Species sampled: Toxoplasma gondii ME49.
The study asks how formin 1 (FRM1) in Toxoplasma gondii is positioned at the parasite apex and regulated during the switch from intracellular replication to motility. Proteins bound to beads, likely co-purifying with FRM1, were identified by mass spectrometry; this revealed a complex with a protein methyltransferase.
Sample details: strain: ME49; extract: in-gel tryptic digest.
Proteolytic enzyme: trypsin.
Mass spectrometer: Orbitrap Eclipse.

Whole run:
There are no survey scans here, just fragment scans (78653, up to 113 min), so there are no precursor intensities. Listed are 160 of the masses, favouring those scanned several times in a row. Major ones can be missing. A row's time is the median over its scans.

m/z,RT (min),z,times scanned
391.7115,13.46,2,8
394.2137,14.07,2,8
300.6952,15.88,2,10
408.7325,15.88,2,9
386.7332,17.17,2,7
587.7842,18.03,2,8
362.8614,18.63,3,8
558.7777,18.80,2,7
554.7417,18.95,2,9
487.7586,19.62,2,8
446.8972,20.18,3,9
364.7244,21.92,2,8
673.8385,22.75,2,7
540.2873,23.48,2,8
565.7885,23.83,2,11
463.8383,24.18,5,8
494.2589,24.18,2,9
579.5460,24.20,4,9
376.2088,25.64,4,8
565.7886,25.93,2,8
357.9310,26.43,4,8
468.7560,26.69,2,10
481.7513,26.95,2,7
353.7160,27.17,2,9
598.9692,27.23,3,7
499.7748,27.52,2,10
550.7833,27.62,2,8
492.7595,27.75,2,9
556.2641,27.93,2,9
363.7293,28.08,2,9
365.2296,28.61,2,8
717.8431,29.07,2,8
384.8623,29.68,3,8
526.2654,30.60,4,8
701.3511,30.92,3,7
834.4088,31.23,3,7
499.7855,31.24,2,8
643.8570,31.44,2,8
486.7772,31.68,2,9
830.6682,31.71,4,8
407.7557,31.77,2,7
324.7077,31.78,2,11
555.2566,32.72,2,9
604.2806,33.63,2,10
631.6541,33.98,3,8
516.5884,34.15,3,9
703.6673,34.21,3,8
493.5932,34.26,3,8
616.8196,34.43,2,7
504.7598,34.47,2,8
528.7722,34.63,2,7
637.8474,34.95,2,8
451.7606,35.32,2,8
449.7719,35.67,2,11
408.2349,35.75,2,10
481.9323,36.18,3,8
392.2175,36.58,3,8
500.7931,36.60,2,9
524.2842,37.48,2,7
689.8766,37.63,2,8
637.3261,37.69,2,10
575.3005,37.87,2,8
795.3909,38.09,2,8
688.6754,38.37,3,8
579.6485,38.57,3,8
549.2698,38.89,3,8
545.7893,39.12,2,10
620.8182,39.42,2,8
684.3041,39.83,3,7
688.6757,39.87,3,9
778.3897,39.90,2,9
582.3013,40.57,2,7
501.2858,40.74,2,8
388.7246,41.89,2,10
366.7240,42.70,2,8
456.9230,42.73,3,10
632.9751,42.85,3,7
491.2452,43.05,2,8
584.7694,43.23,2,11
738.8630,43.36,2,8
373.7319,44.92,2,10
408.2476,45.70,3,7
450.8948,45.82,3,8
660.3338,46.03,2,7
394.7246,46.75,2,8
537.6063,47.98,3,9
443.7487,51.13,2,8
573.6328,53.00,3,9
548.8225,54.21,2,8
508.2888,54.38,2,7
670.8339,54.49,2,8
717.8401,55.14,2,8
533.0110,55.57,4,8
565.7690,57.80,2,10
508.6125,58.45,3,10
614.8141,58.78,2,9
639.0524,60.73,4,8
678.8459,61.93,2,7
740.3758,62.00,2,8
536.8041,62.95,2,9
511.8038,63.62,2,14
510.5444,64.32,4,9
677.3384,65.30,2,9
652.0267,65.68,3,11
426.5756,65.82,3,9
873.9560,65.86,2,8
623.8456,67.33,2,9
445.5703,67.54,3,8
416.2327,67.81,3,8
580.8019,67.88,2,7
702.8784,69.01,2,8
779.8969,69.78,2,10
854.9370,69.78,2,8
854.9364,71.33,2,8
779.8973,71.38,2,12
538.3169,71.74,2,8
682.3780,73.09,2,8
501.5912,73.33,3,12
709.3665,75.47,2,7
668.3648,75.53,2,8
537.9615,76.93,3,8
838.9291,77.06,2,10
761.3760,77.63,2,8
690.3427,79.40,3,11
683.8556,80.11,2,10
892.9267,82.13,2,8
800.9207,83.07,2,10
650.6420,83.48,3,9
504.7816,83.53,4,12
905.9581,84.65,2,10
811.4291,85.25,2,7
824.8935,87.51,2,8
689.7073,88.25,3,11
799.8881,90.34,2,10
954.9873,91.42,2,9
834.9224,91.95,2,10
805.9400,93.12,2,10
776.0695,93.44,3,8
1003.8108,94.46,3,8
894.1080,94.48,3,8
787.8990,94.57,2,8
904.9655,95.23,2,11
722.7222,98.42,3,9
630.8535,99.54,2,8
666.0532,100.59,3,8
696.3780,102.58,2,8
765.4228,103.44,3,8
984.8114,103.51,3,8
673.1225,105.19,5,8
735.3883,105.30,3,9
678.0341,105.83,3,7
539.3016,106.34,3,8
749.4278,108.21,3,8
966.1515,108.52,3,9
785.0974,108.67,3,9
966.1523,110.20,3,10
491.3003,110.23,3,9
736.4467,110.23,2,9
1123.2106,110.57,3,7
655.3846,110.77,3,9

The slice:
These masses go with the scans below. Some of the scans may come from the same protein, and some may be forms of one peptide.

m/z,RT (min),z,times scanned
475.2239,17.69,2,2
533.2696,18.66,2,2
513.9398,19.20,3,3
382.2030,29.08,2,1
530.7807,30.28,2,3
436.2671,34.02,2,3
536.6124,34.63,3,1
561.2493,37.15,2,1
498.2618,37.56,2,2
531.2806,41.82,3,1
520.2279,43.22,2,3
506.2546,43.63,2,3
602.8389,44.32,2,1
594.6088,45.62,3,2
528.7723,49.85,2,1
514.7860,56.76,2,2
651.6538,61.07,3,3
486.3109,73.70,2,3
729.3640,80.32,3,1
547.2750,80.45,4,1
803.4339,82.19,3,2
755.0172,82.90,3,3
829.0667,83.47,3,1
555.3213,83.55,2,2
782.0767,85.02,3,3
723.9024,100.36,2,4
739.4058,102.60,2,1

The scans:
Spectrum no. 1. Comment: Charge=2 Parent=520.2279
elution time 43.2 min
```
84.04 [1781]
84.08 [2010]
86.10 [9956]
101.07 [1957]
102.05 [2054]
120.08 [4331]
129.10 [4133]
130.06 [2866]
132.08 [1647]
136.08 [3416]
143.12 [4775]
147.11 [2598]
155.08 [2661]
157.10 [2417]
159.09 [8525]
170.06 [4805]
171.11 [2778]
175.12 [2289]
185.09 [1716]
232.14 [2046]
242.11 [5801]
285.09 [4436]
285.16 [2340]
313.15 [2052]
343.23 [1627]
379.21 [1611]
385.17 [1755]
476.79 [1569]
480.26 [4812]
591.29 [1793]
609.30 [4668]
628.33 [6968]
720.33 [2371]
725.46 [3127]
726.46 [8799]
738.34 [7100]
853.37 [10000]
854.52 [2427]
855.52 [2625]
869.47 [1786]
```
Fragment ions: 175.12 is y1 | 232.14 is y2 | 379.21 is y3 | 480.26 is y4 | 609.30 is y5 | 738.34 is y6 | 853.37 is y7 | 591.29 is y5-H2O | 720.33 is y6-H2O | 84.04 is imm E-H2O | 102.05 is imm E | 120.08 is imm F | 159.09 is imm W
Candidates, best first:
1. WDEETFGR | 0.99
Protein: Aminopeptidase n, putative (TGME49_224460, S8EU57)

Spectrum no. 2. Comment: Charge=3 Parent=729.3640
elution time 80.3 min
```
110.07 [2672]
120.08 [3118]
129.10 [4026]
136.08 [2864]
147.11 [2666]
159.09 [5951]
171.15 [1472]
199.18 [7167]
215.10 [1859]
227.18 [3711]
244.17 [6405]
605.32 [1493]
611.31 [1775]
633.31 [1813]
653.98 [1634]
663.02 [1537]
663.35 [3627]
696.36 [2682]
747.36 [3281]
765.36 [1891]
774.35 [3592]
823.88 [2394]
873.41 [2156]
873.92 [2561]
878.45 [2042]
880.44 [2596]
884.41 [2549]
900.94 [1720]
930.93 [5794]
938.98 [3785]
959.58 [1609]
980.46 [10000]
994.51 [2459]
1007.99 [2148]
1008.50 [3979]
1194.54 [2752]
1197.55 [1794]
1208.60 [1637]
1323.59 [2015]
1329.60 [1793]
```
Fragment ions: 633.31 is y5 | 747.36 is y6 | 884.41 is y7 | 1194.54 is y9 | 1323.59 is y10 | 774.35 is y12++ | 823.88 is y13++ | 873.41 is y14++ | 930.93 is y15++ | 980.46 is y16++ | 653.98 is y16+++ | 227.18 is b2 | 199.18 is a2 | 215.10 is internal-VD | 110.07 is imm H | 120.08 is imm F | 136.08 is imm Y | 159.09 is imm W | 873.92 is y14++ isotope
Candidates, best first:
1. LIVDVVSHEYFHNWTGNR | 0.99
Protein: Aminopeptidase n, putative (TGME49_224460, S8EU57)

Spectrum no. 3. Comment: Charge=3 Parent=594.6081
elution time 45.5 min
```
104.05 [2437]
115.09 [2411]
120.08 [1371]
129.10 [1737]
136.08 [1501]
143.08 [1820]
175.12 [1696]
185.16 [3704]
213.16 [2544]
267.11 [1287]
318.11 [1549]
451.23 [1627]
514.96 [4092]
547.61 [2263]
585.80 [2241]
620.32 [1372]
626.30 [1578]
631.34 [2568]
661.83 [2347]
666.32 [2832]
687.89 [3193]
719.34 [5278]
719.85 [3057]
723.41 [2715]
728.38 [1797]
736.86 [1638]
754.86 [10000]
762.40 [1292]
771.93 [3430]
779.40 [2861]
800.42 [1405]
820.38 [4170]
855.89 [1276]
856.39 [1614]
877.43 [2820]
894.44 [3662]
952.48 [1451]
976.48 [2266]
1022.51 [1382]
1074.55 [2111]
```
Fragment ions: 175.12 is y1 | 451.23 is y3 | 666.32 is y5 | 779.40 is y6 | 894.44 is y7 | 1022.51 is y8 | 626.30 is y10++ | 661.83 is y11++ | 719.34 is y12++ | 754.86 is y13++ | 820.38 is y14++ | 855.89 is y15++ | 143.08 is b2 | 115.09 is a2 | 318.11 is internal-MAD | 104.05 is imm M | 120.08 is imm F | 856.39 is y15++ isotope
Candidates, best first:
1. AAMADANDKDLSQFER | 0.99
Protein: Aminopeptidase n, putative (TGME49_224460, S8EU57)

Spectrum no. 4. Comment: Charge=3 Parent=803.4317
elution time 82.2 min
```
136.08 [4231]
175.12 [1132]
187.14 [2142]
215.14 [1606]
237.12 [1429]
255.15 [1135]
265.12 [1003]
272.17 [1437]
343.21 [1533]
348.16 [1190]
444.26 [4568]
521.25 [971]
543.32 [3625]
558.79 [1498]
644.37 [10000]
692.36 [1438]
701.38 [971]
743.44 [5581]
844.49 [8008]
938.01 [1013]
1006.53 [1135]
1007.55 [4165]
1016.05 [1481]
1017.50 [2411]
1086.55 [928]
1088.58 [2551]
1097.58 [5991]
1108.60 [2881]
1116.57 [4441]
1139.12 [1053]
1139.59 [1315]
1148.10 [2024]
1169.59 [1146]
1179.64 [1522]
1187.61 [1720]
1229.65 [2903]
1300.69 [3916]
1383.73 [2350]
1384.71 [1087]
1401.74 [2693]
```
Fragment ions: 175.12 is y1 | 272.17 is y2 | 343.21 is y3 | 444.26 is y4 | 543.32 is y5 | 644.37 is y6 | 743.44 is y7 | 844.49 is y8 | 1007.55 is y9 | 1108.60 is y10 | 1179.64 is y11 | 938.01 is y17++ | 1016.05 is y19++ | 1097.58 is y20++ | 1148.10 is y21++ | 215.14 is b2 | 1017.50 is b9 | 1116.57 is b10 | 558.79 is b10++ | 1229.65 is b11 | 1300.69 is b12 | 1401.74 is b13 | 701.38 is b13++ | 255.15 is y2-NH3 | 1088.58 is y20-H2O++ | 1139.59 is y21-NH3++ | 1383.73 is b13-H2O | 1384.71 is b13-NH3 | 692.36 is b13-H2O++ | 187.14 is a2 | 237.12 is internal-TY-CO | 265.12 is internal-TY | 136.08 is imm Y
Candidates, best first:
1. ITYGVDRPDVLATYTVTVTAPR | 0.99
Protein: Aminopeptidase n, putative (TGME49_224460, S8EU57)

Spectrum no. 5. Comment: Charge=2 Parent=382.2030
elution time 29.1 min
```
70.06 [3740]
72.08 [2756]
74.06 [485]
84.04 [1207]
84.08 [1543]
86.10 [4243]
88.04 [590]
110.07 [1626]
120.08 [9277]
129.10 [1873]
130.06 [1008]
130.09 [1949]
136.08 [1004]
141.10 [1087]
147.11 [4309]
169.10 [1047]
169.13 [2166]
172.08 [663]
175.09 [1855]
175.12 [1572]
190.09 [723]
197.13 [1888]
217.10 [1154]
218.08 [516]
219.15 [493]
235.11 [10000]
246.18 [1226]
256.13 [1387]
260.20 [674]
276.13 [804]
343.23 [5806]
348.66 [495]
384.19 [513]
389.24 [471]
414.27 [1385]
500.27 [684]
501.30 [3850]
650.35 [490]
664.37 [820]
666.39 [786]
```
Fragment ions: 147.11 is y1 | 246.18 is y2 | 343.23 is y3 | 414.27 is y4 | 501.30 is y5 | 129.10 is y1-H2O | 130.09 is y1-NH3 | 88.04 is a1 | 235.11 is a2 | 141.10 is internal-AP-CO | 169.10 is internal-AP | 169.13 is internal-PV-CO | 197.13 is internal-PV | 256.13 is internal-SAP | 70.06 is imm P | 72.08 is imm V | 84.08 is imm K-NH3 | 120.08 is imm F
Candidates, best first:
1. DFSAPVK | 0.90
Protein: Aminopeptidase n, putative (TGME49_224460, S8EU57)

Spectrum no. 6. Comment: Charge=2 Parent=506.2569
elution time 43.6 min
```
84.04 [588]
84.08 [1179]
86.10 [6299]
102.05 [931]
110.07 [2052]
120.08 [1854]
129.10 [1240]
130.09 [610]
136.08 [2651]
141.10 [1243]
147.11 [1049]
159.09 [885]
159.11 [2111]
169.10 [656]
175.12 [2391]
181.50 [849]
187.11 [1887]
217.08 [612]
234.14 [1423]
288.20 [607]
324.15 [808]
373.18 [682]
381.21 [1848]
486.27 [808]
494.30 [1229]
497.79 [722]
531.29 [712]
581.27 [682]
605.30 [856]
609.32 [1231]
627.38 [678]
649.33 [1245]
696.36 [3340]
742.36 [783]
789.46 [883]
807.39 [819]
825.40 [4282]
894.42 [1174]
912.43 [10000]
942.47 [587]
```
Fragment ions: 147.11 is y1 | 234.14 is y2 | 381.21 is y3 | 494.30 is y4 | 696.36 is y6 | 825.40 is y7 | 912.43 is y8 | 187.11 is b2 | 129.10 is y1-H2O | 130.09 is y1-NH3 | 807.39 is y7-H2O | 894.42 is y8-H2O | 169.10 is b2-H2O | 159.11 is a2 | 217.08 is internal-SE | 84.04 is imm E-H2O | 84.08 is imm K-NH3 | 86.10 is imm L/I | 102.05 is imm E | 120.08 is imm F
Candidates, best first:
1. VSESDLFSK | 0.90
Protein: Aminopeptidase n, putative (TGME49_224460, S8EU57)

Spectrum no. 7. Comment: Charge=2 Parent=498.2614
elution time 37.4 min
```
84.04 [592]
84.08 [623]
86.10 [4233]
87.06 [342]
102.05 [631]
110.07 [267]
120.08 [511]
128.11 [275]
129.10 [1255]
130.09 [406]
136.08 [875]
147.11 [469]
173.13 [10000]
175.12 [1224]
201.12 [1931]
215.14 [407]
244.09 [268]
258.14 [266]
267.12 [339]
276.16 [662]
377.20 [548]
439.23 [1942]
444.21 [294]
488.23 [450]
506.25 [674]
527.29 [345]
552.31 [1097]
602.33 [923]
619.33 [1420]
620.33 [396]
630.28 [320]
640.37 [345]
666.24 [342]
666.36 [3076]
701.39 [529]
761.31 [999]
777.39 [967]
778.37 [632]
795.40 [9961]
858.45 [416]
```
Fragment ions: 175.12 is y1 | 276.16 is y2 | 439.23 is y3 | 552.31 is y4 | 666.36 is y5 | 795.40 is y6 | 201.12 is b2 | 777.39 is y6-H2O | 778.37 is y6-NH3 | 173.13 is a2 | 244.09 is internal-EN | 84.04 is imm E-H2O | 86.10 is imm L/I | 87.06 is imm N | 102.05 is imm E | 136.08 is imm Y
Candidates, best first:
1. SIENLYTR | 0.99
Protein: Aminopeptidase n, putative (TGME49_224460, S8EU57)

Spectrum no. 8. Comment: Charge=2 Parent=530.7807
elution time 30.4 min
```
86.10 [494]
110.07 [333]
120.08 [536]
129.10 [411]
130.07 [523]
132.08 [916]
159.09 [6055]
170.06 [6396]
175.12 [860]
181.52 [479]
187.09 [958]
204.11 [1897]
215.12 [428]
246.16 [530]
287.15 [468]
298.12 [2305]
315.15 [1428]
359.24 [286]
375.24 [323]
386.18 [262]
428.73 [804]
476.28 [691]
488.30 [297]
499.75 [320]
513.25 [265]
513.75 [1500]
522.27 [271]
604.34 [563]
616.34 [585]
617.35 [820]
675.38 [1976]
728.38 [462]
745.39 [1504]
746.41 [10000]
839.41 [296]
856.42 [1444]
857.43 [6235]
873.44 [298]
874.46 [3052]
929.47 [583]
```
Fragment ions: 175.12 is y1 | 375.24 is y3 | 476.28 is y4 | 604.34 is y5 | 675.38 is y6 | 746.41 is y7 | 315.15 is b2 | 386.18 is b3 | 428.73 is y8-H2O++ | 298.12 is b2-NH3 | 287.15 is a2 | 522.27 is prec-NH3++ | 86.10 is imm L/I | 159.09 is imm W
Candidates, best first:
1. WQAAQTLSR | 0.99
Protein: Aminopeptidase n, putative (TGME49_224460, S8EU57)
Likely co-fragmented peptide: WQEEQLAR, 2+, precursor 530.26. Ions: 246.16 is y2 | 359.24 is y3 | 616.34 is y5 | 745.39 is y6 | 873.44 is y7

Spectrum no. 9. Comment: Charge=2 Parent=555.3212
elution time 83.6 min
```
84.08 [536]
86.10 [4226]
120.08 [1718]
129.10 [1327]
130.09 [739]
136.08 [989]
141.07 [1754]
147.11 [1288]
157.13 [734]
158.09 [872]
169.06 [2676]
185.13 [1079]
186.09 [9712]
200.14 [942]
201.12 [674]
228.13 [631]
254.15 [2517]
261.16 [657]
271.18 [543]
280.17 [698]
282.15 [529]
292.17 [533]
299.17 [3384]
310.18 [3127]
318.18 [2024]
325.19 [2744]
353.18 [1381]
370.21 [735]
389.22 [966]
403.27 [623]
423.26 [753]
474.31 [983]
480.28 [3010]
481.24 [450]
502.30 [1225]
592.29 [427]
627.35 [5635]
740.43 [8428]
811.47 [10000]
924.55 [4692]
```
Fragment ions: 147.11 is y1 | 310.18 is y2 | 423.26 is y3 | 480.28 is y4 | 627.35 is y5 | 740.43 is y6 | 811.47 is y7 | 924.55 is y8 | 186.09 is b2 | 299.17 is b3 | 370.21 is b4 | 129.10 is y1-H2O | 130.09 is y1-NH3 | 292.17 is y2-H2O | 169.06 is b2-NH3 | 282.15 is b3-NH3 | 353.18 is b4-NH3 | 158.09 is a2 | 271.18 is a3 | 157.13 is internal-LA-CO | 185.13 is internal-LA | 200.14 is internal-NL-CO | 228.13 is internal-NL | 261.16 is internal-LF | 318.18 is internal-LFG | 389.22 is internal-ALFG | 481.24 is internal-FGLY | 84.08 is imm K-NH3 | 86.10 is imm L/I | 120.08 is imm F | 136.08 is imm Y
Candidates, best first:
1. ANLALFGLYK | 0.99
Protein: Aminopeptidase n, putative (TGME49_224460, S8EU57)

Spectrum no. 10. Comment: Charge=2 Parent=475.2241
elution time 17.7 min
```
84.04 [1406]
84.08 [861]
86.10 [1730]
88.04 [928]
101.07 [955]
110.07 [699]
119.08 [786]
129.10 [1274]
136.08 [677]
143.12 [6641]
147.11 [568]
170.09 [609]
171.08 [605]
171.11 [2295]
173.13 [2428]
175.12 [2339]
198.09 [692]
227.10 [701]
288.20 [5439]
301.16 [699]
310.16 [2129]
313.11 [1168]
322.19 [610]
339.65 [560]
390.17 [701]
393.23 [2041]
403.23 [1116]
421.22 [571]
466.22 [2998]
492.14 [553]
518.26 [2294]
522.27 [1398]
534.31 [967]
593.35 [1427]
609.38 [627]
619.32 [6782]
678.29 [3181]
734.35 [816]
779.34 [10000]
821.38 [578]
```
Fragment ions: 175.12 is y1 | 288.20 is y2 | 403.23 is y3 | 518.26 is y4 | 678.29 is y5 | 339.65 is y5++ | 779.34 is y6 | 390.17 is y6++ | 171.11 is b2 | 143.12 is a2 | 466.22 is prec-H2O++ | 492.14 is internal-TC[Carbamidomethyl]DD | 86.10 is imm L/I | 88.04 is imm D
Candidates, best first:
1. AVTC[Carbamidomethyl]DDLR | 0.99
Protein: Aminopeptidase n, putative (TGME49_224460, S8EU57)
Likely co-fragmented peptide: QSDPEAFR, 2+, precursor 475.22. Ions: 322.19 is y2 | 393.23 is y3 | 522.27 is y4 | 619.32 is y5 | 734.35 is y6 | 821.38 is y7

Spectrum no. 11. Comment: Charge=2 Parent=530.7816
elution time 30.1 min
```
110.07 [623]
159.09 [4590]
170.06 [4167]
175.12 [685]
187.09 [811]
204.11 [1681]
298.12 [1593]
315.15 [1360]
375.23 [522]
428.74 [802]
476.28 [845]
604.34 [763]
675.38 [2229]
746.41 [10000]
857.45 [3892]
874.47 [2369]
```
Same precursor as scan 8 and at about the same time. The peaks in common include that scan's b2, y1, y3, y4, y5, y6 and y7.
Fragment ions: 175.12 is y1 | 375.23 is y3 | 476.28 is y4 | 604.34 is y5 | 675.38 is y6 | 746.41 is y7 | 874.47 is y8 | 315.15 is b2 | 857.45 is y8-NH3 | 428.74 is y8-H2O++ | 298.12 is b2-NH3 | 159.09 is imm W
Candidates, best first:
1. WQAAQTLSR | 0.99
Protein: Aminopeptidase n, putative (TGME49_224460, S8EU57)

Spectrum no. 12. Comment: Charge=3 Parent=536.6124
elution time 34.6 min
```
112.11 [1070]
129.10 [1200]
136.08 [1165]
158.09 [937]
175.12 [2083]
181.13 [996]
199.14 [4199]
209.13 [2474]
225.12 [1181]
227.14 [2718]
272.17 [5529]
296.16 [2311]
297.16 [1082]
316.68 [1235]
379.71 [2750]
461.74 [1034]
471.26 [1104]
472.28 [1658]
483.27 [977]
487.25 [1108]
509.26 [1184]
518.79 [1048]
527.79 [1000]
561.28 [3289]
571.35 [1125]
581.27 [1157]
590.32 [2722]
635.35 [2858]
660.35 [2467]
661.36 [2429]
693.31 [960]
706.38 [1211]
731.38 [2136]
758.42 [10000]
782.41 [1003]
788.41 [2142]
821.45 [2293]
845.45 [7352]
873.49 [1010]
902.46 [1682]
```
Fragment ions: 635.35 is y5 | 706.38 is y6 | 561.28 is b4 | 660.35 is b5 | 731.38 is b6 | 788.41 is b7 | 487.25 is b9++ | 129.10 is y1-H2O | 472.28 is y4-CH4SO | 571.35 is y5-CH4SO
Candidates, best first:
1. FRQEVAGNAVLM[Oxidation]EK | 0.90
Protein: Aminopeptidase n, putative (TGME49_224460, S8EU57)

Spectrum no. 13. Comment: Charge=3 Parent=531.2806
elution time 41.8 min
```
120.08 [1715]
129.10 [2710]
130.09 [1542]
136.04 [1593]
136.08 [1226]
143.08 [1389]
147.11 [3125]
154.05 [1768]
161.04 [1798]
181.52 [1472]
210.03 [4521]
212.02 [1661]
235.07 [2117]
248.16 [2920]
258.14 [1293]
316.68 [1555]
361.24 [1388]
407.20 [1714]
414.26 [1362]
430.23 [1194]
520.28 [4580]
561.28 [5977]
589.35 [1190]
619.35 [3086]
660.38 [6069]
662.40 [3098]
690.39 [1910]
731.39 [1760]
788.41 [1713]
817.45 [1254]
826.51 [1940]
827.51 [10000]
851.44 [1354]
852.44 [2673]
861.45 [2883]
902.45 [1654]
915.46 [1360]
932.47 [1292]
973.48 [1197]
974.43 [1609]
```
Compared with scan 12, the neutral mass is about 16.00 Da lighter. Recurring here: scan 12's b4, b6 and b7. Shifted by that mass: that scan's y5 to 619.35, y6 to 690.39.
Fragment ions: 147.11 is y1 | 407.20 is y3 | 520.28 is y4 | 619.35 is y5 | 690.39 is y6 | 861.45 is y8 | 932.47 is y9 | 561.28 is b4 | 731.39 is b6 | 788.41 is b7 | 902.45 is b8 | 973.48 is b9 | 129.10 is y1-H2O | 130.09 is y1-NH3 | 258.14 is y2-H2O | 915.46 is y9-NH3 | 120.08 is imm F
Candidates, best first:
1. FRQEVAGNAVLMEK | 0.99
Protein: Aminopeptidase n, putative (TGME49_224460, S8EU57)

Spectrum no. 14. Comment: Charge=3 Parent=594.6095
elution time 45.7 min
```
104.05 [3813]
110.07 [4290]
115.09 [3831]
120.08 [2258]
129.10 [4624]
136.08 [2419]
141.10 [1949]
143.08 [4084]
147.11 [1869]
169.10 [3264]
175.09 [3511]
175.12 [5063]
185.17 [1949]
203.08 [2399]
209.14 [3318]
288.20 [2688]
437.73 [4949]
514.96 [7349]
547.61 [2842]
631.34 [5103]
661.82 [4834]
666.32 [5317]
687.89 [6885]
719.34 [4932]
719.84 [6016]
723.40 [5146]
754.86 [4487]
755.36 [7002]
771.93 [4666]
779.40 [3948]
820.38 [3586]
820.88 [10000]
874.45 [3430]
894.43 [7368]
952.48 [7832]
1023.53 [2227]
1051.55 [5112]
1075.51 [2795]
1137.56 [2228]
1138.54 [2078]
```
The same precursor as scan 3 and at about the same time. The peaks in common include scan 3's y1, y5, y6, y7, y11++, y12++, y13++ and y14++.
Fragment ions: 175.12 is y1 | 666.32 is y5 | 779.40 is y6 | 894.43 is y7 | 1137.56 is y9 | 661.82 is y11++ | 719.34 is y12++ | 754.86 is y13++ | 820.38 is y14++ | 143.08 is b2 | 115.09 is a2 | 104.05 is imm M | 120.08 is imm F | 719.84 is y12++ isotope | 755.36 is y13++ isotope
Candidates, best first:
1. AAMADANDKDLSQFER | 0.99
Protein: Aminopeptidase n, putative (TGME49_224460, S8EU57)

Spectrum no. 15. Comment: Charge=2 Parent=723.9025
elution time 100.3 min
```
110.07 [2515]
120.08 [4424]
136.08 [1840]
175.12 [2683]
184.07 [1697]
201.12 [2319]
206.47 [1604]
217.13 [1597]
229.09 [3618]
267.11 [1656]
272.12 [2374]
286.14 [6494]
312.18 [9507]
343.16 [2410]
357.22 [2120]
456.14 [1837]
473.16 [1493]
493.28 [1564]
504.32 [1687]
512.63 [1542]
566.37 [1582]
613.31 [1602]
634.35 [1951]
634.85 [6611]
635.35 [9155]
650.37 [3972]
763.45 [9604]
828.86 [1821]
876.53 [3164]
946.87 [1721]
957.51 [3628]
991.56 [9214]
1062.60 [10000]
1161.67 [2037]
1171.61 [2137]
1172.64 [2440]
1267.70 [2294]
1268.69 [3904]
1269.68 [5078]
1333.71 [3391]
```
Fragment ions: 175.12 is y1 | 650.37 is y5 | 763.45 is y6 | 876.53 is y7 | 991.56 is y8 | 1062.60 is y9 | 1161.67 is y10 | 1333.71 is y12 | 286.14 is b3 | 272.12 is internal-GDV | 343.16 is internal-GDVA | 120.08 is imm F
Candidates, best first:
1. IGDVADILSIQFR | 0.99
Protein: Aminopeptidase n, putative (TGME49_224460, S8EU57)

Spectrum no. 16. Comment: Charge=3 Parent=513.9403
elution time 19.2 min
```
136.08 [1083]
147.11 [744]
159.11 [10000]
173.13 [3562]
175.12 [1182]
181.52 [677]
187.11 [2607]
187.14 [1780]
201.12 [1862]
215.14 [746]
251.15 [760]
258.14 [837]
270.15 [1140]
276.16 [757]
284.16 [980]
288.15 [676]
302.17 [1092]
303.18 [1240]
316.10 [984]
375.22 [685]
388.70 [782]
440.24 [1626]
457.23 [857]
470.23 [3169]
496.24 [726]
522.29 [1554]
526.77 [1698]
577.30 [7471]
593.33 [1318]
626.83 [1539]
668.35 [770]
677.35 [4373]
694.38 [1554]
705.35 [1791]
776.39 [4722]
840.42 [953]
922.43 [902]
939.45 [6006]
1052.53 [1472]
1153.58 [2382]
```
Fragment ions: 175.12 is y1 | 303.18 is y2 | 440.24 is y3 | 577.30 is y4 | 705.35 is y5 | 776.39 is y6 | 388.70 is y6++ | 939.45 is y7 | 470.23 is y7++ | 1052.53 is y8 | 526.77 is y8++ | 1153.58 is y9 | 626.83 is y10++ | 677.35 is y11++ | 187.11 is b2 | 288.15 is b3 | 922.43 is y7-NH3 | 668.35 is y11-H2O++ | 270.15 is b3-H2O | 159.11 is a2 | 173.13 is internal-VT-CO | 187.14 is internal-TI-CO | 201.12 is internal-VT | 215.14 is internal-TI | 284.16 is internal-TVT-H2O | 302.17 is internal-TVT | 136.08 is imm Y
Candidates, best first:
1. SVTVTIYAQHHQR | 0.99
Protein: Aminopeptidase n, putative (TGME49_224460, S8EU57)
Likely co-fragmented peptide: EGM[Oxidation]TAFVEK, 2+, precursor 514.24. Ions: 147.11 is y1 | 276.16 is y2 | 375.22 is y3 | 522.29 is y4 | 593.33 is y5 | 694.38 is y6

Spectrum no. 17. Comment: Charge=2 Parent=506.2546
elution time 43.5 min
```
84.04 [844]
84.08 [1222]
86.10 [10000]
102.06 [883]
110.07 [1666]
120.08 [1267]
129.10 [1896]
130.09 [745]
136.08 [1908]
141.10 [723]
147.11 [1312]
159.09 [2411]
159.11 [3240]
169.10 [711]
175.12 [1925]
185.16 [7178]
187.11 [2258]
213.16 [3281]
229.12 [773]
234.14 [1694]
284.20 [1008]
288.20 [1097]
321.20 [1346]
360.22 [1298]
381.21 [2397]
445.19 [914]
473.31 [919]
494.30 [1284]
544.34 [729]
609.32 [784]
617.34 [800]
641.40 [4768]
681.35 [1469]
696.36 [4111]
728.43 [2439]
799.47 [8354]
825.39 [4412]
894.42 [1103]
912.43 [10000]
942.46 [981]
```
The same precursor as scan 6 and at about the same time. The peaks in common include that scan's b2, y1, y2, y3, y6, y7 and y8.
Fragment ions: 147.11 is y1 | 234.14 is y2 | 381.21 is y3 | 609.32 is y5 | 696.36 is y6 | 825.39 is y7 | 912.43 is y8 | 187.11 is b2 | 129.10 is y1-H2O | 130.09 is y1-NH3 | 894.42 is y8-H2O | 169.10 is b2-H2O | 159.11 is a2 | 229.12 is internal-DL | 445.19 is internal-ESDL | 84.04 is imm E-H2O | 84.08 is imm K-NH3 | 86.10 is imm L/I | 102.06 is imm E | 120.08 is imm F
Candidates, best first:
1. VSESDLFSK | 0.99
Protein: Aminopeptidase n, putative (TGME49_224460, S8EU57)

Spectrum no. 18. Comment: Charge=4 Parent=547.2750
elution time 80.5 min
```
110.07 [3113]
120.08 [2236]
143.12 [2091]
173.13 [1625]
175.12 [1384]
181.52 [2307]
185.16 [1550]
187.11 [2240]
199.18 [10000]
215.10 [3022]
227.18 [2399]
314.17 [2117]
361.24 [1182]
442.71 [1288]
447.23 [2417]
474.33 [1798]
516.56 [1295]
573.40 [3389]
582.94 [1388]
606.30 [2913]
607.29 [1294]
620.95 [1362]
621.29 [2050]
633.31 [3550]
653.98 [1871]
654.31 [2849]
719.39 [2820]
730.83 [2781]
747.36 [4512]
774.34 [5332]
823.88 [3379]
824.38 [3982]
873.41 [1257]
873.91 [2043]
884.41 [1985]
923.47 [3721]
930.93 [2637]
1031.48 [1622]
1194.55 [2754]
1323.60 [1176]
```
Same neutral mass as scan 2, in a different charge state and at about the same time. Recurring here: that scan's y7, y9, y10, y12++, y13++, y14++, y15++ and y16+++.
Fragment ions: 175.12 is y1 | 447.23 is y4 | 633.31 is y5 | 747.36 is y6 | 884.41 is y7 | 442.71 is y7++ | 1031.48 is y8 | 1194.55 is y9 | 1323.60 is y10 | 730.83 is y11++ | 774.34 is y12++ | 516.56 is y12+++ | 823.88 is y13++ | 873.41 is y14++ | 930.93 is y15++ | 620.95 is y15+++ | 653.98 is y16+++ | 227.18 is b2 | 199.18 is a2 | 187.11 is internal-VS | 215.10 is internal-VD | 314.17 is internal-VDV | 110.07 is imm H | 120.08 is imm F | 621.29 is y15+++ isotope | 654.31 is y16+++ isotope | 824.38 is y13++ isotope | 873.91 is y14++ isotope
Candidates, best first:
1. LIVDVVSHEYFHNWTGNR | 0.99
Protein: Aminopeptidase n, putative (TGME49_224460, S8EU57)

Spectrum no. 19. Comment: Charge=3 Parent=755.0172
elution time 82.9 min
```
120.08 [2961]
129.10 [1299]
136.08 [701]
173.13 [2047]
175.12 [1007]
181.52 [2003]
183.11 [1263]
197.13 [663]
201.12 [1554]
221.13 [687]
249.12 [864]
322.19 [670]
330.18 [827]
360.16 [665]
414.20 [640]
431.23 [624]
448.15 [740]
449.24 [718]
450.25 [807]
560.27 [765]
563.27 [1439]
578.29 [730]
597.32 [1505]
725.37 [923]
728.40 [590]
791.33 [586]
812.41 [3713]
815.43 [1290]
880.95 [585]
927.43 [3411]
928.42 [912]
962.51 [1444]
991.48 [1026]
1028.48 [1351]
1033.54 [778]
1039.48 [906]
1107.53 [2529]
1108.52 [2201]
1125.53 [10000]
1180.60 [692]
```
Fragment ions: 175.12 is y1 | 322.19 is y2 | 450.25 is y3 | 597.32 is y4 | 725.37 is y5 | 812.41 is y6 | 927.43 is y7 | 1028.48 is y8 | 1125.53 is y9 | 563.27 is y9++ | 201.12 is b2 | 449.24 is b4 | 578.29 is b5 | 991.48 is b9 | 1107.53 is y9-H2O | 183.11 is b2-H2O | 431.23 is b4-H2O | 560.27 is b5-H2O | 173.13 is a2 | 221.13 is internal-TF-CO | 249.12 is internal-TF | 414.20 is internal-LDGQ | 448.15 is internal-DGQM[Oxidation] | 120.08 is imm F
Candidates, best first:
1. VTFTELDGQM[Oxidation]PTDSQFQFR | 0.99
Protein: Aminopeptidase n, putative (TGME49_224460, S8EU57)

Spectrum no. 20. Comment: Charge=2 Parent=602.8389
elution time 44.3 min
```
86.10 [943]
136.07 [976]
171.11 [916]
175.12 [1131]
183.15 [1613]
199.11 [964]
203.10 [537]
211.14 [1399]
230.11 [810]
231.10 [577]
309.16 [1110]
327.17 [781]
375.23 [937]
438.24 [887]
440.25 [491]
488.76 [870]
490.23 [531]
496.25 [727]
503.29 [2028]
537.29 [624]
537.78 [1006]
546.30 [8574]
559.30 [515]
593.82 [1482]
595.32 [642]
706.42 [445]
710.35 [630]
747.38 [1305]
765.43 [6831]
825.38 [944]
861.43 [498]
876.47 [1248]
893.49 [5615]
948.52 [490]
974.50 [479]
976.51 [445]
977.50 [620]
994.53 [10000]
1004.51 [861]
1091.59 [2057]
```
Fragment ions: 175.12 is y1 | 375.23 is y3 | 503.29 is y4 | 765.43 is y6 | 893.49 is y7 | 994.53 is y8 | 1091.59 is y9 | 546.30 is y9++ | 211.14 is b2 | 440.25 is b4 | 876.47 is y7-NH3 | 438.24 is y7-H2O++ | 976.51 is y8-H2O | 977.50 is y8-NH3 | 488.76 is y8-H2O++ | 537.29 is y9-H2O++ | 537.78 is y9-NH3++ | 183.15 is a2 | 171.11 is internal-PT-CO | 199.11 is internal-PT | 230.11 is internal-TQ | 309.16 is internal-PTQ-H2O | 327.17 is internal-PTQ | 490.23 is internal-PTQY | 86.10 is imm L/I | 136.07 is imm Y
Candidates, best first:
1. LPTQYVQTVR | 0.99
Protein: Aminopeptidase n, putative (TGME49_224460, S8EU57)

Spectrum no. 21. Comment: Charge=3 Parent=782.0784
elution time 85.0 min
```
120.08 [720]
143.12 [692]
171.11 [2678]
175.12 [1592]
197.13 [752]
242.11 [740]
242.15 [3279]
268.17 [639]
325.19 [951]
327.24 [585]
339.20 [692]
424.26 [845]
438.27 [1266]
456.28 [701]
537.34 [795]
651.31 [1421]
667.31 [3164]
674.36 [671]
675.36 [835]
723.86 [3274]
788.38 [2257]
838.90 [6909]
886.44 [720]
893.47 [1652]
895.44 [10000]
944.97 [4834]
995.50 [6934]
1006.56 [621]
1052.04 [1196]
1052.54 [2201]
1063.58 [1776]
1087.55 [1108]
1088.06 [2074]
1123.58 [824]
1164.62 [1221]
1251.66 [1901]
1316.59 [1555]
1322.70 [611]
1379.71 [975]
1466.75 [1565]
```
Fragment ions: 175.12 is y1 | 651.31 is y5 | 667.31 is y11++ | 723.86 is y12++ | 788.38 is y13++ | 838.90 is y14++ | 895.44 is y15++ | 944.97 is y16++ | 995.50 is y17++ | 1052.04 is y18++ | 1087.55 is y19++ | 171.11 is b2 | 242.15 is b3 | 456.28 is b5 | 1316.59 is y11-NH3 | 886.44 is y15-H2O++ | 438.27 is b5-H2O | 537.34 is b6-H2O | 143.12 is a2 | 268.17 is internal-IPG | 120.08 is imm F | 1052.54 is y18++ isotope | 1088.06 is y19++ isotope
Candidates, best first:
1. VAALTVLTEIPGQERDEAFER | 0.99
Protein: Aminopeptidase n, putative (TGME49_224460, S8EU57)

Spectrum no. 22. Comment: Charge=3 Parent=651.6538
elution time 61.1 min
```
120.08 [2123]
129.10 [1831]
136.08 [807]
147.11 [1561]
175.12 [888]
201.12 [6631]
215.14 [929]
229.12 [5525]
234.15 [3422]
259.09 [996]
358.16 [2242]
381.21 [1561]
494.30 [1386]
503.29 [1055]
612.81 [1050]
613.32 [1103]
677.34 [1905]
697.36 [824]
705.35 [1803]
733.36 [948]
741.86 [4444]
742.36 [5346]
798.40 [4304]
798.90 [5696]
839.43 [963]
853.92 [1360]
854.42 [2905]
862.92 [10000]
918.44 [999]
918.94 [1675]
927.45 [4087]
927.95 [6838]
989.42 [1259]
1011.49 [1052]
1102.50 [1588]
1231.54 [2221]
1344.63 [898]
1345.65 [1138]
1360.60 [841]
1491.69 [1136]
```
Against scan 6, this peptide measures about 941.44 Da heavier. The peaks in common include that scan's y1, y2, y3 and y4.
Fragment ions: 147.11 is y1 | 234.15 is y2 | 381.21 is y3 | 494.30 is y4 | 1011.49 is y9 | 612.81 is y11++ | 677.34 is y12++ | 741.86 is y13++ | 798.40 is y14++ | 862.92 is y15++ | 927.45 is y16++ | 229.12 is b2 | 358.16 is b3 | 1344.63 is b12 | 129.10 is y1-H2O | 853.92 is y15-H2O++ | 854.42 is y15-NH3++ | 918.44 is y16-H2O++ | 201.12 is a2 | 259.09 is internal-EE | 120.08 is imm F | 613.32 is y11++ isotope | 742.36 is y13++ isotope | 798.90 is y14++ isotope | 918.94 is y16-H2O++ isotope | 927.95 is y16++ isotope | 1345.65 is b12 isotope
Candidates, best first:
1. VEEIEEGRVSESDLFSK | 0.99
Protein: Aminopeptidase n, putative (TGME49_224460, S8EU57)

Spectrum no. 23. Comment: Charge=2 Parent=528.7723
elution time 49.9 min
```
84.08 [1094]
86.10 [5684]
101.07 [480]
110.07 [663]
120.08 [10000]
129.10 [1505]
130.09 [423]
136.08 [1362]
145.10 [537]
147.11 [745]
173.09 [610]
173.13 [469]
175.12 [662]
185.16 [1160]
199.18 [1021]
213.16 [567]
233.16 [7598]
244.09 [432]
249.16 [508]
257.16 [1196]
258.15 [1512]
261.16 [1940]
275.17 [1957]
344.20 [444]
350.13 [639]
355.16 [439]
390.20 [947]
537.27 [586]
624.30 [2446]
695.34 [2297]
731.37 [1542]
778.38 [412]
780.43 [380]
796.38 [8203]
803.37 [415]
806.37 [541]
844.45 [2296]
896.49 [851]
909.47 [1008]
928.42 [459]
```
Fragment ions: 147.11 is y1 | 275.17 is y2 | 390.20 is y3 | 537.27 is y4 | 624.30 is y5 | 695.34 is y6 | 796.38 is y7 | 909.47 is y8 | 261.16 is b2 | 129.10 is y1-H2O | 130.09 is y1-NH3 | 257.16 is y2-H2O | 258.15 is y2-NH3 | 344.20 is b3-H2O | 233.16 is a2 | 145.10 is internal-TA-CO | 173.09 is internal-TA | 244.09 is internal-DQ | 350.13 is internal-SFD | 84.08 is imm K-NH3 | 86.10 is imm L/I | 101.07 is imm Q | 120.08 is imm F
Candidates, best first:
1. FLTASFDQK | 0.99
Protein: Aminopeptidase n, putative (TGME49_224460, S8EU57)

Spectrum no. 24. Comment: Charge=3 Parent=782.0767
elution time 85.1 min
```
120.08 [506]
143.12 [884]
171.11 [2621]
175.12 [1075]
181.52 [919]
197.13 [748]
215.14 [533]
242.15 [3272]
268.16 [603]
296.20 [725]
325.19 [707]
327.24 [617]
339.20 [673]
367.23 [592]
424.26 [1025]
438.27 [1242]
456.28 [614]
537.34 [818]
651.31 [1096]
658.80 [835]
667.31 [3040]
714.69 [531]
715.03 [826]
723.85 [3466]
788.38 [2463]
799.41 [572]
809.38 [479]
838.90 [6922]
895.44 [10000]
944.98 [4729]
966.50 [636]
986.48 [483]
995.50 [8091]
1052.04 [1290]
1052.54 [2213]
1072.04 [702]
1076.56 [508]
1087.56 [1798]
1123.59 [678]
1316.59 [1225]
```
The same precursor as scan 21 and at about the same time. The peaks in common include scan 21's y12++, y13++, y14++, y15++, y16++, y17++, y18++ and y19++.
Fragment ions: 175.12 is y1 | 651.31 is y5 | 667.31 is y11++ | 723.85 is y12++ | 788.38 is y13++ | 838.90 is y14++ | 895.44 is y15++ | 944.98 is y16++ | 995.50 is y17++ | 1052.04 is y18++ | 1087.56 is y19++ | 171.11 is b2 | 242.15 is b3 | 456.28 is b5 | 1316.59 is y11-NH3 | 658.80 is y11-NH3++ | 438.27 is b5-H2O | 537.34 is b6-H2O | 1076.56 is b20-H2O++ | 143.12 is a2 | 197.13 is internal-LT-H2O | 215.14 is internal-LT | 268.16 is internal-IPG | 120.08 is imm F | 1052.54 is y18++ isotope
Candidates, best first:
1. VAALTVLTEIPGQERDEAFER | 0.99
Protein: Aminopeptidase n, putative (TGME49_224460, S8EU57)

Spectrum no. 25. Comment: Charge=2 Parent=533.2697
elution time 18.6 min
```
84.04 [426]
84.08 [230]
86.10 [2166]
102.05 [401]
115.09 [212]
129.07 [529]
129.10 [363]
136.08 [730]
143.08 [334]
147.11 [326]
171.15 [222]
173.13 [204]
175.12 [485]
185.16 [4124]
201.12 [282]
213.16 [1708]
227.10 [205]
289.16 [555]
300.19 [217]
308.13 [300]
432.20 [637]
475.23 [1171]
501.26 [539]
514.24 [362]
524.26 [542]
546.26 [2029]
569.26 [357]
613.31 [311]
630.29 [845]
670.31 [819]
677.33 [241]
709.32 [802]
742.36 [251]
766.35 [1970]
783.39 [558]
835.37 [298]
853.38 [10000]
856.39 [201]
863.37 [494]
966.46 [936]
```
Fragment ions: 175.12 is y1 | 289.16 is y2 | 475.23 is y4 | 546.26 is y5 | 709.32 is y6 | 766.35 is y7 | 853.38 is y8 | 966.46 is y9 | 213.16 is b2 | 300.19 is b3 | 835.37 is y8-H2O | 185.16 is a2 | 524.26 is prec-H2O++ | 129.07 is internal-AG | 308.13 is internal-SGY | 84.04 is imm E-H2O | 86.10 is imm L/I | 102.05 is imm E | 136.08 is imm Y
Candidates, best first:
1. VLSGYAGENR | 0.99
Protein: Aminopeptidase n, putative (TGME49_224460, S8EU57)

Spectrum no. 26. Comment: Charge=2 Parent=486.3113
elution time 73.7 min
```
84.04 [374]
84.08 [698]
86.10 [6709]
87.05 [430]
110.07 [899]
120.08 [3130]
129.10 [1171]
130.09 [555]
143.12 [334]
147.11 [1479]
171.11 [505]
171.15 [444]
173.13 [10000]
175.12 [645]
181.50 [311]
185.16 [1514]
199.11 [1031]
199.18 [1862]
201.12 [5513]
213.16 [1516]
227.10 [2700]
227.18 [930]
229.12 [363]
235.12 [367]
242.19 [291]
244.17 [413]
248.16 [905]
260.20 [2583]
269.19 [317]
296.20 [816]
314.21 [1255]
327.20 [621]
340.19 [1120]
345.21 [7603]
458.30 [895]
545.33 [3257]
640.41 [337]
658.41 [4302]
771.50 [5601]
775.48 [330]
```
Fragment ions: 147.11 is y1 | 248.16 is y2 | 345.21 is y3 | 458.30 is y4 | 545.33 is y5 | 658.41 is y6 | 771.50 is y7 | 201.12 is b2 | 314.21 is b3 | 129.10 is y1-H2O | 130.09 is y1-NH3 | 327.20 is y3-H2O | 640.41 is y6-H2O | 296.20 is b3-H2O | 173.13 is a2 | 171.11 is internal-PT-CO | 199.11 is internal-PT | 199.18 is internal-LL-CO | 227.18 is internal-LL | 84.08 is imm K-NH3 | 86.10 is imm L/I
Candidates, best first:
1. SLLLSLPTK | 0.99
Protein: Aminopeptidase n, putative (TGME49_224460, S8EU57)

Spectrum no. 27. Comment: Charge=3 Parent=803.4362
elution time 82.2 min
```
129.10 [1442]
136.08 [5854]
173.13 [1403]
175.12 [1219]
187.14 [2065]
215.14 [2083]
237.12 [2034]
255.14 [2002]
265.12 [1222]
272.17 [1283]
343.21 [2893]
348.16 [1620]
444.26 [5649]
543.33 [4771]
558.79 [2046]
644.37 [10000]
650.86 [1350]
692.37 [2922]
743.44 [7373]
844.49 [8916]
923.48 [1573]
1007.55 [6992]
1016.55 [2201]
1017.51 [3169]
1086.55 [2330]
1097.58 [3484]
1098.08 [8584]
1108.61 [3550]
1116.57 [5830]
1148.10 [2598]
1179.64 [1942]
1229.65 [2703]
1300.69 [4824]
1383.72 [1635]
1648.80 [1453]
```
The same precursor as scan 4 and at about the same time. Recurring here: that scan's y6, y7, y8, y9, y10, y11, y20++ and y21++.
Fragment ions: 175.12 is y1 | 272.17 is y2 | 343.21 is y3 | 444.26 is y4 | 543.33 is y5 | 644.37 is y6 | 743.44 is y7 | 844.49 is y8 | 1007.55 is y9 | 1108.61 is y10 | 1179.64 is y11 | 1097.58 is y20++ | 1148.10 is y21++ | 215.14 is b2 | 1017.51 is b9 | 1116.57 is b10 | 558.79 is b10++ | 1229.65 is b11 | 1300.69 is b12 | 650.86 is b12++ | 255.14 is y2-NH3 | 1383.72 is b13-H2O | 692.37 is b13-H2O++ | 1648.80 is b15-NH3 | 187.14 is a2 | 237.12 is internal-TY-CO | 265.12 is internal-TY | 136.08 is imm Y | 1098.08 is y20++ isotope
Candidates, best first:
1. ITYGVDRPDVLATYTVTVTAPR | 0.99
Protein: Aminopeptidase n, putative (TGME49_224460, S8EU57)

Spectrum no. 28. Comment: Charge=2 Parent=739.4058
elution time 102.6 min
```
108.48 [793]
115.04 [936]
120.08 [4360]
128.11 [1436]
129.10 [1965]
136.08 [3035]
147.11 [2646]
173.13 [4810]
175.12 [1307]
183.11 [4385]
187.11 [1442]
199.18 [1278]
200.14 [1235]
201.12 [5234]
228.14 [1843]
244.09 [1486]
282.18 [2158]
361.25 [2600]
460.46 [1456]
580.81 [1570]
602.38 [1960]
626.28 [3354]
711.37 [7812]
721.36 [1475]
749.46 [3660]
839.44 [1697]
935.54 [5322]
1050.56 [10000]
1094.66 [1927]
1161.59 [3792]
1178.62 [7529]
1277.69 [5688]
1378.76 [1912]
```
Fragment ions: 147.11 is y1 | 361.25 is y3 | 602.38 is y5 | 749.46 is y6 | 935.54 is y7 | 1050.56 is y8 | 1178.62 is y9 | 1277.69 is y10 | 201.12 is b2 | 129.10 is y1-H2O | 1161.59 is y9-NH3 | 580.81 is y9-H2O++ | 183.11 is b2-H2O | 282.18 is b3-H2O | 173.13 is a2 | 200.14 is internal-VQ-CO | 228.14 is internal-VQ | 244.09 is internal-QD | 120.08 is imm F
Candidates, best first:
1. VTVQDWFQLTLK | 0.99
Protein: Aminopeptidase n, putative (TGME49_224460, S8EU57)

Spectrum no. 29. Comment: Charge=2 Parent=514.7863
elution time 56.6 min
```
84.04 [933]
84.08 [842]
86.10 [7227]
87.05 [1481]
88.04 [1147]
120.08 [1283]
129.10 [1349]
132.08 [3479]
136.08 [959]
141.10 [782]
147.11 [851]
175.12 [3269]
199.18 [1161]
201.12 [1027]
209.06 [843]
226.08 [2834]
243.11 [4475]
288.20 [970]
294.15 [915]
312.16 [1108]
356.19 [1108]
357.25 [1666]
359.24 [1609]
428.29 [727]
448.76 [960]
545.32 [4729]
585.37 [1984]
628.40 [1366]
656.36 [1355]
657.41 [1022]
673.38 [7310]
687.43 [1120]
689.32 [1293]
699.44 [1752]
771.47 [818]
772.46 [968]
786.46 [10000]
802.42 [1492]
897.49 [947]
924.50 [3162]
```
Fragment ions: 175.12 is y1 | 288.20 is y2 | 359.24 is y3 | 545.32 is y4 | 673.38 is y5 | 786.46 is y6 | 243.11 is b2 | 356.19 is b3 | 656.36 is y5-NH3 | 897.49 is y7-NH3 | 226.08 is b2-NH3 | 87.05 is a1 | 84.04 is imm Q-NH3 | 86.10 is imm L/I
Candidates, best first:
1. NQLQWALR | 0.99
Protein: Aminopeptidase n, putative (TGME49_224460, S8EU57)
Likely co-fragmented peptide: ESLALSAPLK, 2+, precursor 514.80. Ions: 147.11 is y1 | 357.25 is y3 | 428.29 is y4 | 628.40 is y6 | 699.44 is y7

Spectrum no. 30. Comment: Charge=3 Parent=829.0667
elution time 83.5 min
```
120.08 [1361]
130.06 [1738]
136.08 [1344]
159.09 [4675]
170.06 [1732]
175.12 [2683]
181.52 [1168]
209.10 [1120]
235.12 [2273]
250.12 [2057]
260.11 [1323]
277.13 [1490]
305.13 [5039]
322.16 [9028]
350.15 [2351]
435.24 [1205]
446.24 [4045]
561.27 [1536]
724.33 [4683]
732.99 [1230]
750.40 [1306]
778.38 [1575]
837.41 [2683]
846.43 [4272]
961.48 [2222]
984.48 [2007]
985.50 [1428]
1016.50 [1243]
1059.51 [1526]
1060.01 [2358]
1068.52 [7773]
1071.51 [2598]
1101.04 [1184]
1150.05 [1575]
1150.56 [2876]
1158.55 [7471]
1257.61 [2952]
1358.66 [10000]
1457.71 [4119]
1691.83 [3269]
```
Fragment ions: 175.12 is y1 | 446.24 is y4 | 561.27 is y5 | 724.33 is y6 | 837.41 is y7 | 984.48 is y8 | 1071.51 is y9 | 1158.55 is y10 | 1257.61 is y11 | 1358.66 is y12 | 1457.71 is y13 | 1691.83 is y15 | 846.43 is y15++ | 1068.52 is y20++ | 1150.05 is y21++ | 350.15 is b2 | 1016.50 is y19-NH3++ | 1059.51 is y20-H2O++ | 1060.01 is y20-NH3++ | 322.16 is a2 | 235.12 is internal-PH | 435.24 is internal-TPHV | 120.08 is imm F | 136.08 is imm Y | 159.09 is imm W | 1150.56 is y21++ isotope
Candidates, best first:
1. WYSQAGTPHVTVSSFIYDAAER | 0.99
Protein: Aminopeptidase n, putative (TGME49_224460, S8EU57)

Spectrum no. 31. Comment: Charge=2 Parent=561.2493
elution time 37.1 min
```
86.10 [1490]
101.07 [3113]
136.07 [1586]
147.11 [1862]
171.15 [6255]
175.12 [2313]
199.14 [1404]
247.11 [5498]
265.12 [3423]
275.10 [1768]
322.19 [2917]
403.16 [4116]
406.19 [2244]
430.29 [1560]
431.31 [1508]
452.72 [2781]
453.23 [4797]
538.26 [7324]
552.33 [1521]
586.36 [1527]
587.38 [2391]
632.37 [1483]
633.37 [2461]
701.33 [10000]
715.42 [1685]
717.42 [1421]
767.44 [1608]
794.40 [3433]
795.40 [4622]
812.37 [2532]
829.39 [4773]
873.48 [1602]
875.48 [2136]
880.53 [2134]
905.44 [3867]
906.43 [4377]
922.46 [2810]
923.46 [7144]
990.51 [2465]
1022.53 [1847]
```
Fragment ions: 175.12 is y1 | 322.19 is y2 | 538.26 is y4 | 701.33 is y5 | 829.39 is y6 | 812.37 is y6-NH3 | 406.19 is y6-H2O++ | 275.10 is b2-H2O | 403.16 is b3-H2O | 265.12 is a2 | 101.07 is imm Q | 136.07 is imm Y
Candidates, best first:
1. EYQYSEFR | 0.99
Protein: Aminopeptidase n, putative (TGME49_224460, S8EU57)

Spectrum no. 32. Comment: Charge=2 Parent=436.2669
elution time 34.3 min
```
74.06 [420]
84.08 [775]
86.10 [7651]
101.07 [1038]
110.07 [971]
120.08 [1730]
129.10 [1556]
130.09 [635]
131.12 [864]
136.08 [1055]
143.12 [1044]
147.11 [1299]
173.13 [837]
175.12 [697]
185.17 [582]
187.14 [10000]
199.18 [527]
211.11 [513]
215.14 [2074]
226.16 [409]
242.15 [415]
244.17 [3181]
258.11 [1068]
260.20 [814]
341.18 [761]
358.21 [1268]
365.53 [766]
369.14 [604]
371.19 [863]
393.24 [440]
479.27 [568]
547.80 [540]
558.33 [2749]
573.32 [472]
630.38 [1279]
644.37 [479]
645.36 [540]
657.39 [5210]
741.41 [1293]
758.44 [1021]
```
Fragment ions: 147.11 is y1 | 244.17 is y2 | 358.21 is y3 | 558.33 is y5 | 657.39 is y6 | 215.14 is b2 | 129.10 is y1-H2O | 130.09 is y1-NH3 | 226.16 is y2-H2O | 341.18 is y3-NH3 | 74.06 is a1 | 187.14 is a2 | 84.08 is imm K-NH3 | 86.10 is imm L/I
Candidates, best first:
1. TLVSINPK | 0.99
Protein: Aminopeptidase n, putative (TGME49_224460, S8EU57)

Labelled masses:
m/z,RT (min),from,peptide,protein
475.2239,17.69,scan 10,AVTC[Carbamidomethyl]DDLR,"Aminopeptidase n, putative (S8EU57)"
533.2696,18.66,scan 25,VLSGYAGENR,"Aminopeptidase n, putative (S8EU57)"
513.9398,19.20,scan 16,SVTVTIYAQHHQR,"Aminopeptidase n, putative (S8EU57)"
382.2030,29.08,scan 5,DFSAPVK,"Aminopeptidase n, putative (S8EU57)"
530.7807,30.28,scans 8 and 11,WQAAQTLSR,"Aminopeptidase n, putative (S8EU57)"
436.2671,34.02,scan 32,TLVSINPK,"Aminopeptidase n, putative (S8EU57)"
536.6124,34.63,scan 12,FRQEVAGNAVLM[Oxidation]EK,"Aminopeptidase n, putative (S8EU57)"
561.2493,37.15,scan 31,EYQYSEFR,"Aminopeptidase n, putative (S8EU57)"
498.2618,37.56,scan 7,SIENLYTR,"Aminopeptidase n, putative (S8EU57)"
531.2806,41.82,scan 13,FRQEVAGNAVLMEK,"Aminopeptidase n, putative (S8EU57)"
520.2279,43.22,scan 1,WDEETFGR,"Aminopeptidase n, putative (S8EU57)"
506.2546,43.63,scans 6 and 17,VSESDLFSK,"Aminopeptidase n, putative (S8EU57)"
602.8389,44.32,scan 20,LPTQYVQTVR,"Aminopeptidase n, putative (S8EU57)"
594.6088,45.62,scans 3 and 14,AAMADANDKDLSQFER,"Aminopeptidase n, putative (S8EU57)"
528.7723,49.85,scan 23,FLTASFDQK,"Aminopeptidase n, putative (S8EU57)"
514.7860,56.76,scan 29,NQLQWALR,"Aminopeptidase n, putative (S8EU57)"
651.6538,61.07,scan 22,VEEIEEGRVSESDLFSK,"Aminopeptidase n, putative (S8EU57)"
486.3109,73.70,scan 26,SLLLSLPTK,"Aminopeptidase n, putative (S8EU57)"
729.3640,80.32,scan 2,LIVDVVSHEYFHNWTGNR,"Aminopeptidase n, putative (S8EU57)"
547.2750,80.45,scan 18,LIVDVVSHEYFHNWTGNR,"Aminopeptidase n, putative (S8EU57)"
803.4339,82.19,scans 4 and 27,ITYGVDRPDVLATYTVTVTAPR,"Aminopeptidase n, putative (S8EU57)"
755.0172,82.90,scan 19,VTFTELDGQM[Oxidation]PTDSQFQFR,"Aminopeptidase n, putative (S8EU57)"
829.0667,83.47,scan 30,WYSQAGTPHVTVSSFIYDAAER,"Aminopeptidase n, putative (S8EU57)"
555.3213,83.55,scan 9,ANLALFGLYK,"Aminopeptidase n, putative (S8EU57)"
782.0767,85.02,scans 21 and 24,VAALTVLTEIPGQERDEAFER,"Aminopeptidase n, putative (S8EU57)"
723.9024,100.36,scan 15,IGDVADILSIQFR,"Aminopeptidase n, putative (S8EU57)"
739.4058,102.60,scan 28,VTVQDWFQLTLK,"Aminopeptidase n, putative (S8EU57)"

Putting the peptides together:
- Scans 1, 2, 3, 4, 5, 6, 7, 8, 9, 10, 11, 12, 13, 14, 15, 16, 17, 18, 19, 20, 21, 22, 23, 24, 25, 26, 27, 28, 29, 30, 31 and 32: 25 peptides of Aminopeptidase n, putative (TGME49_224460, S8EU57). These scans cover residues 131-149, 174-191, 208-229, 241-250, 287-307, 315-330, 369-398, 421-433, 450-457, 494-539, 611-617, 642-650, 664-690, 706-714, 783-791 and 810-844 of its 970 residues.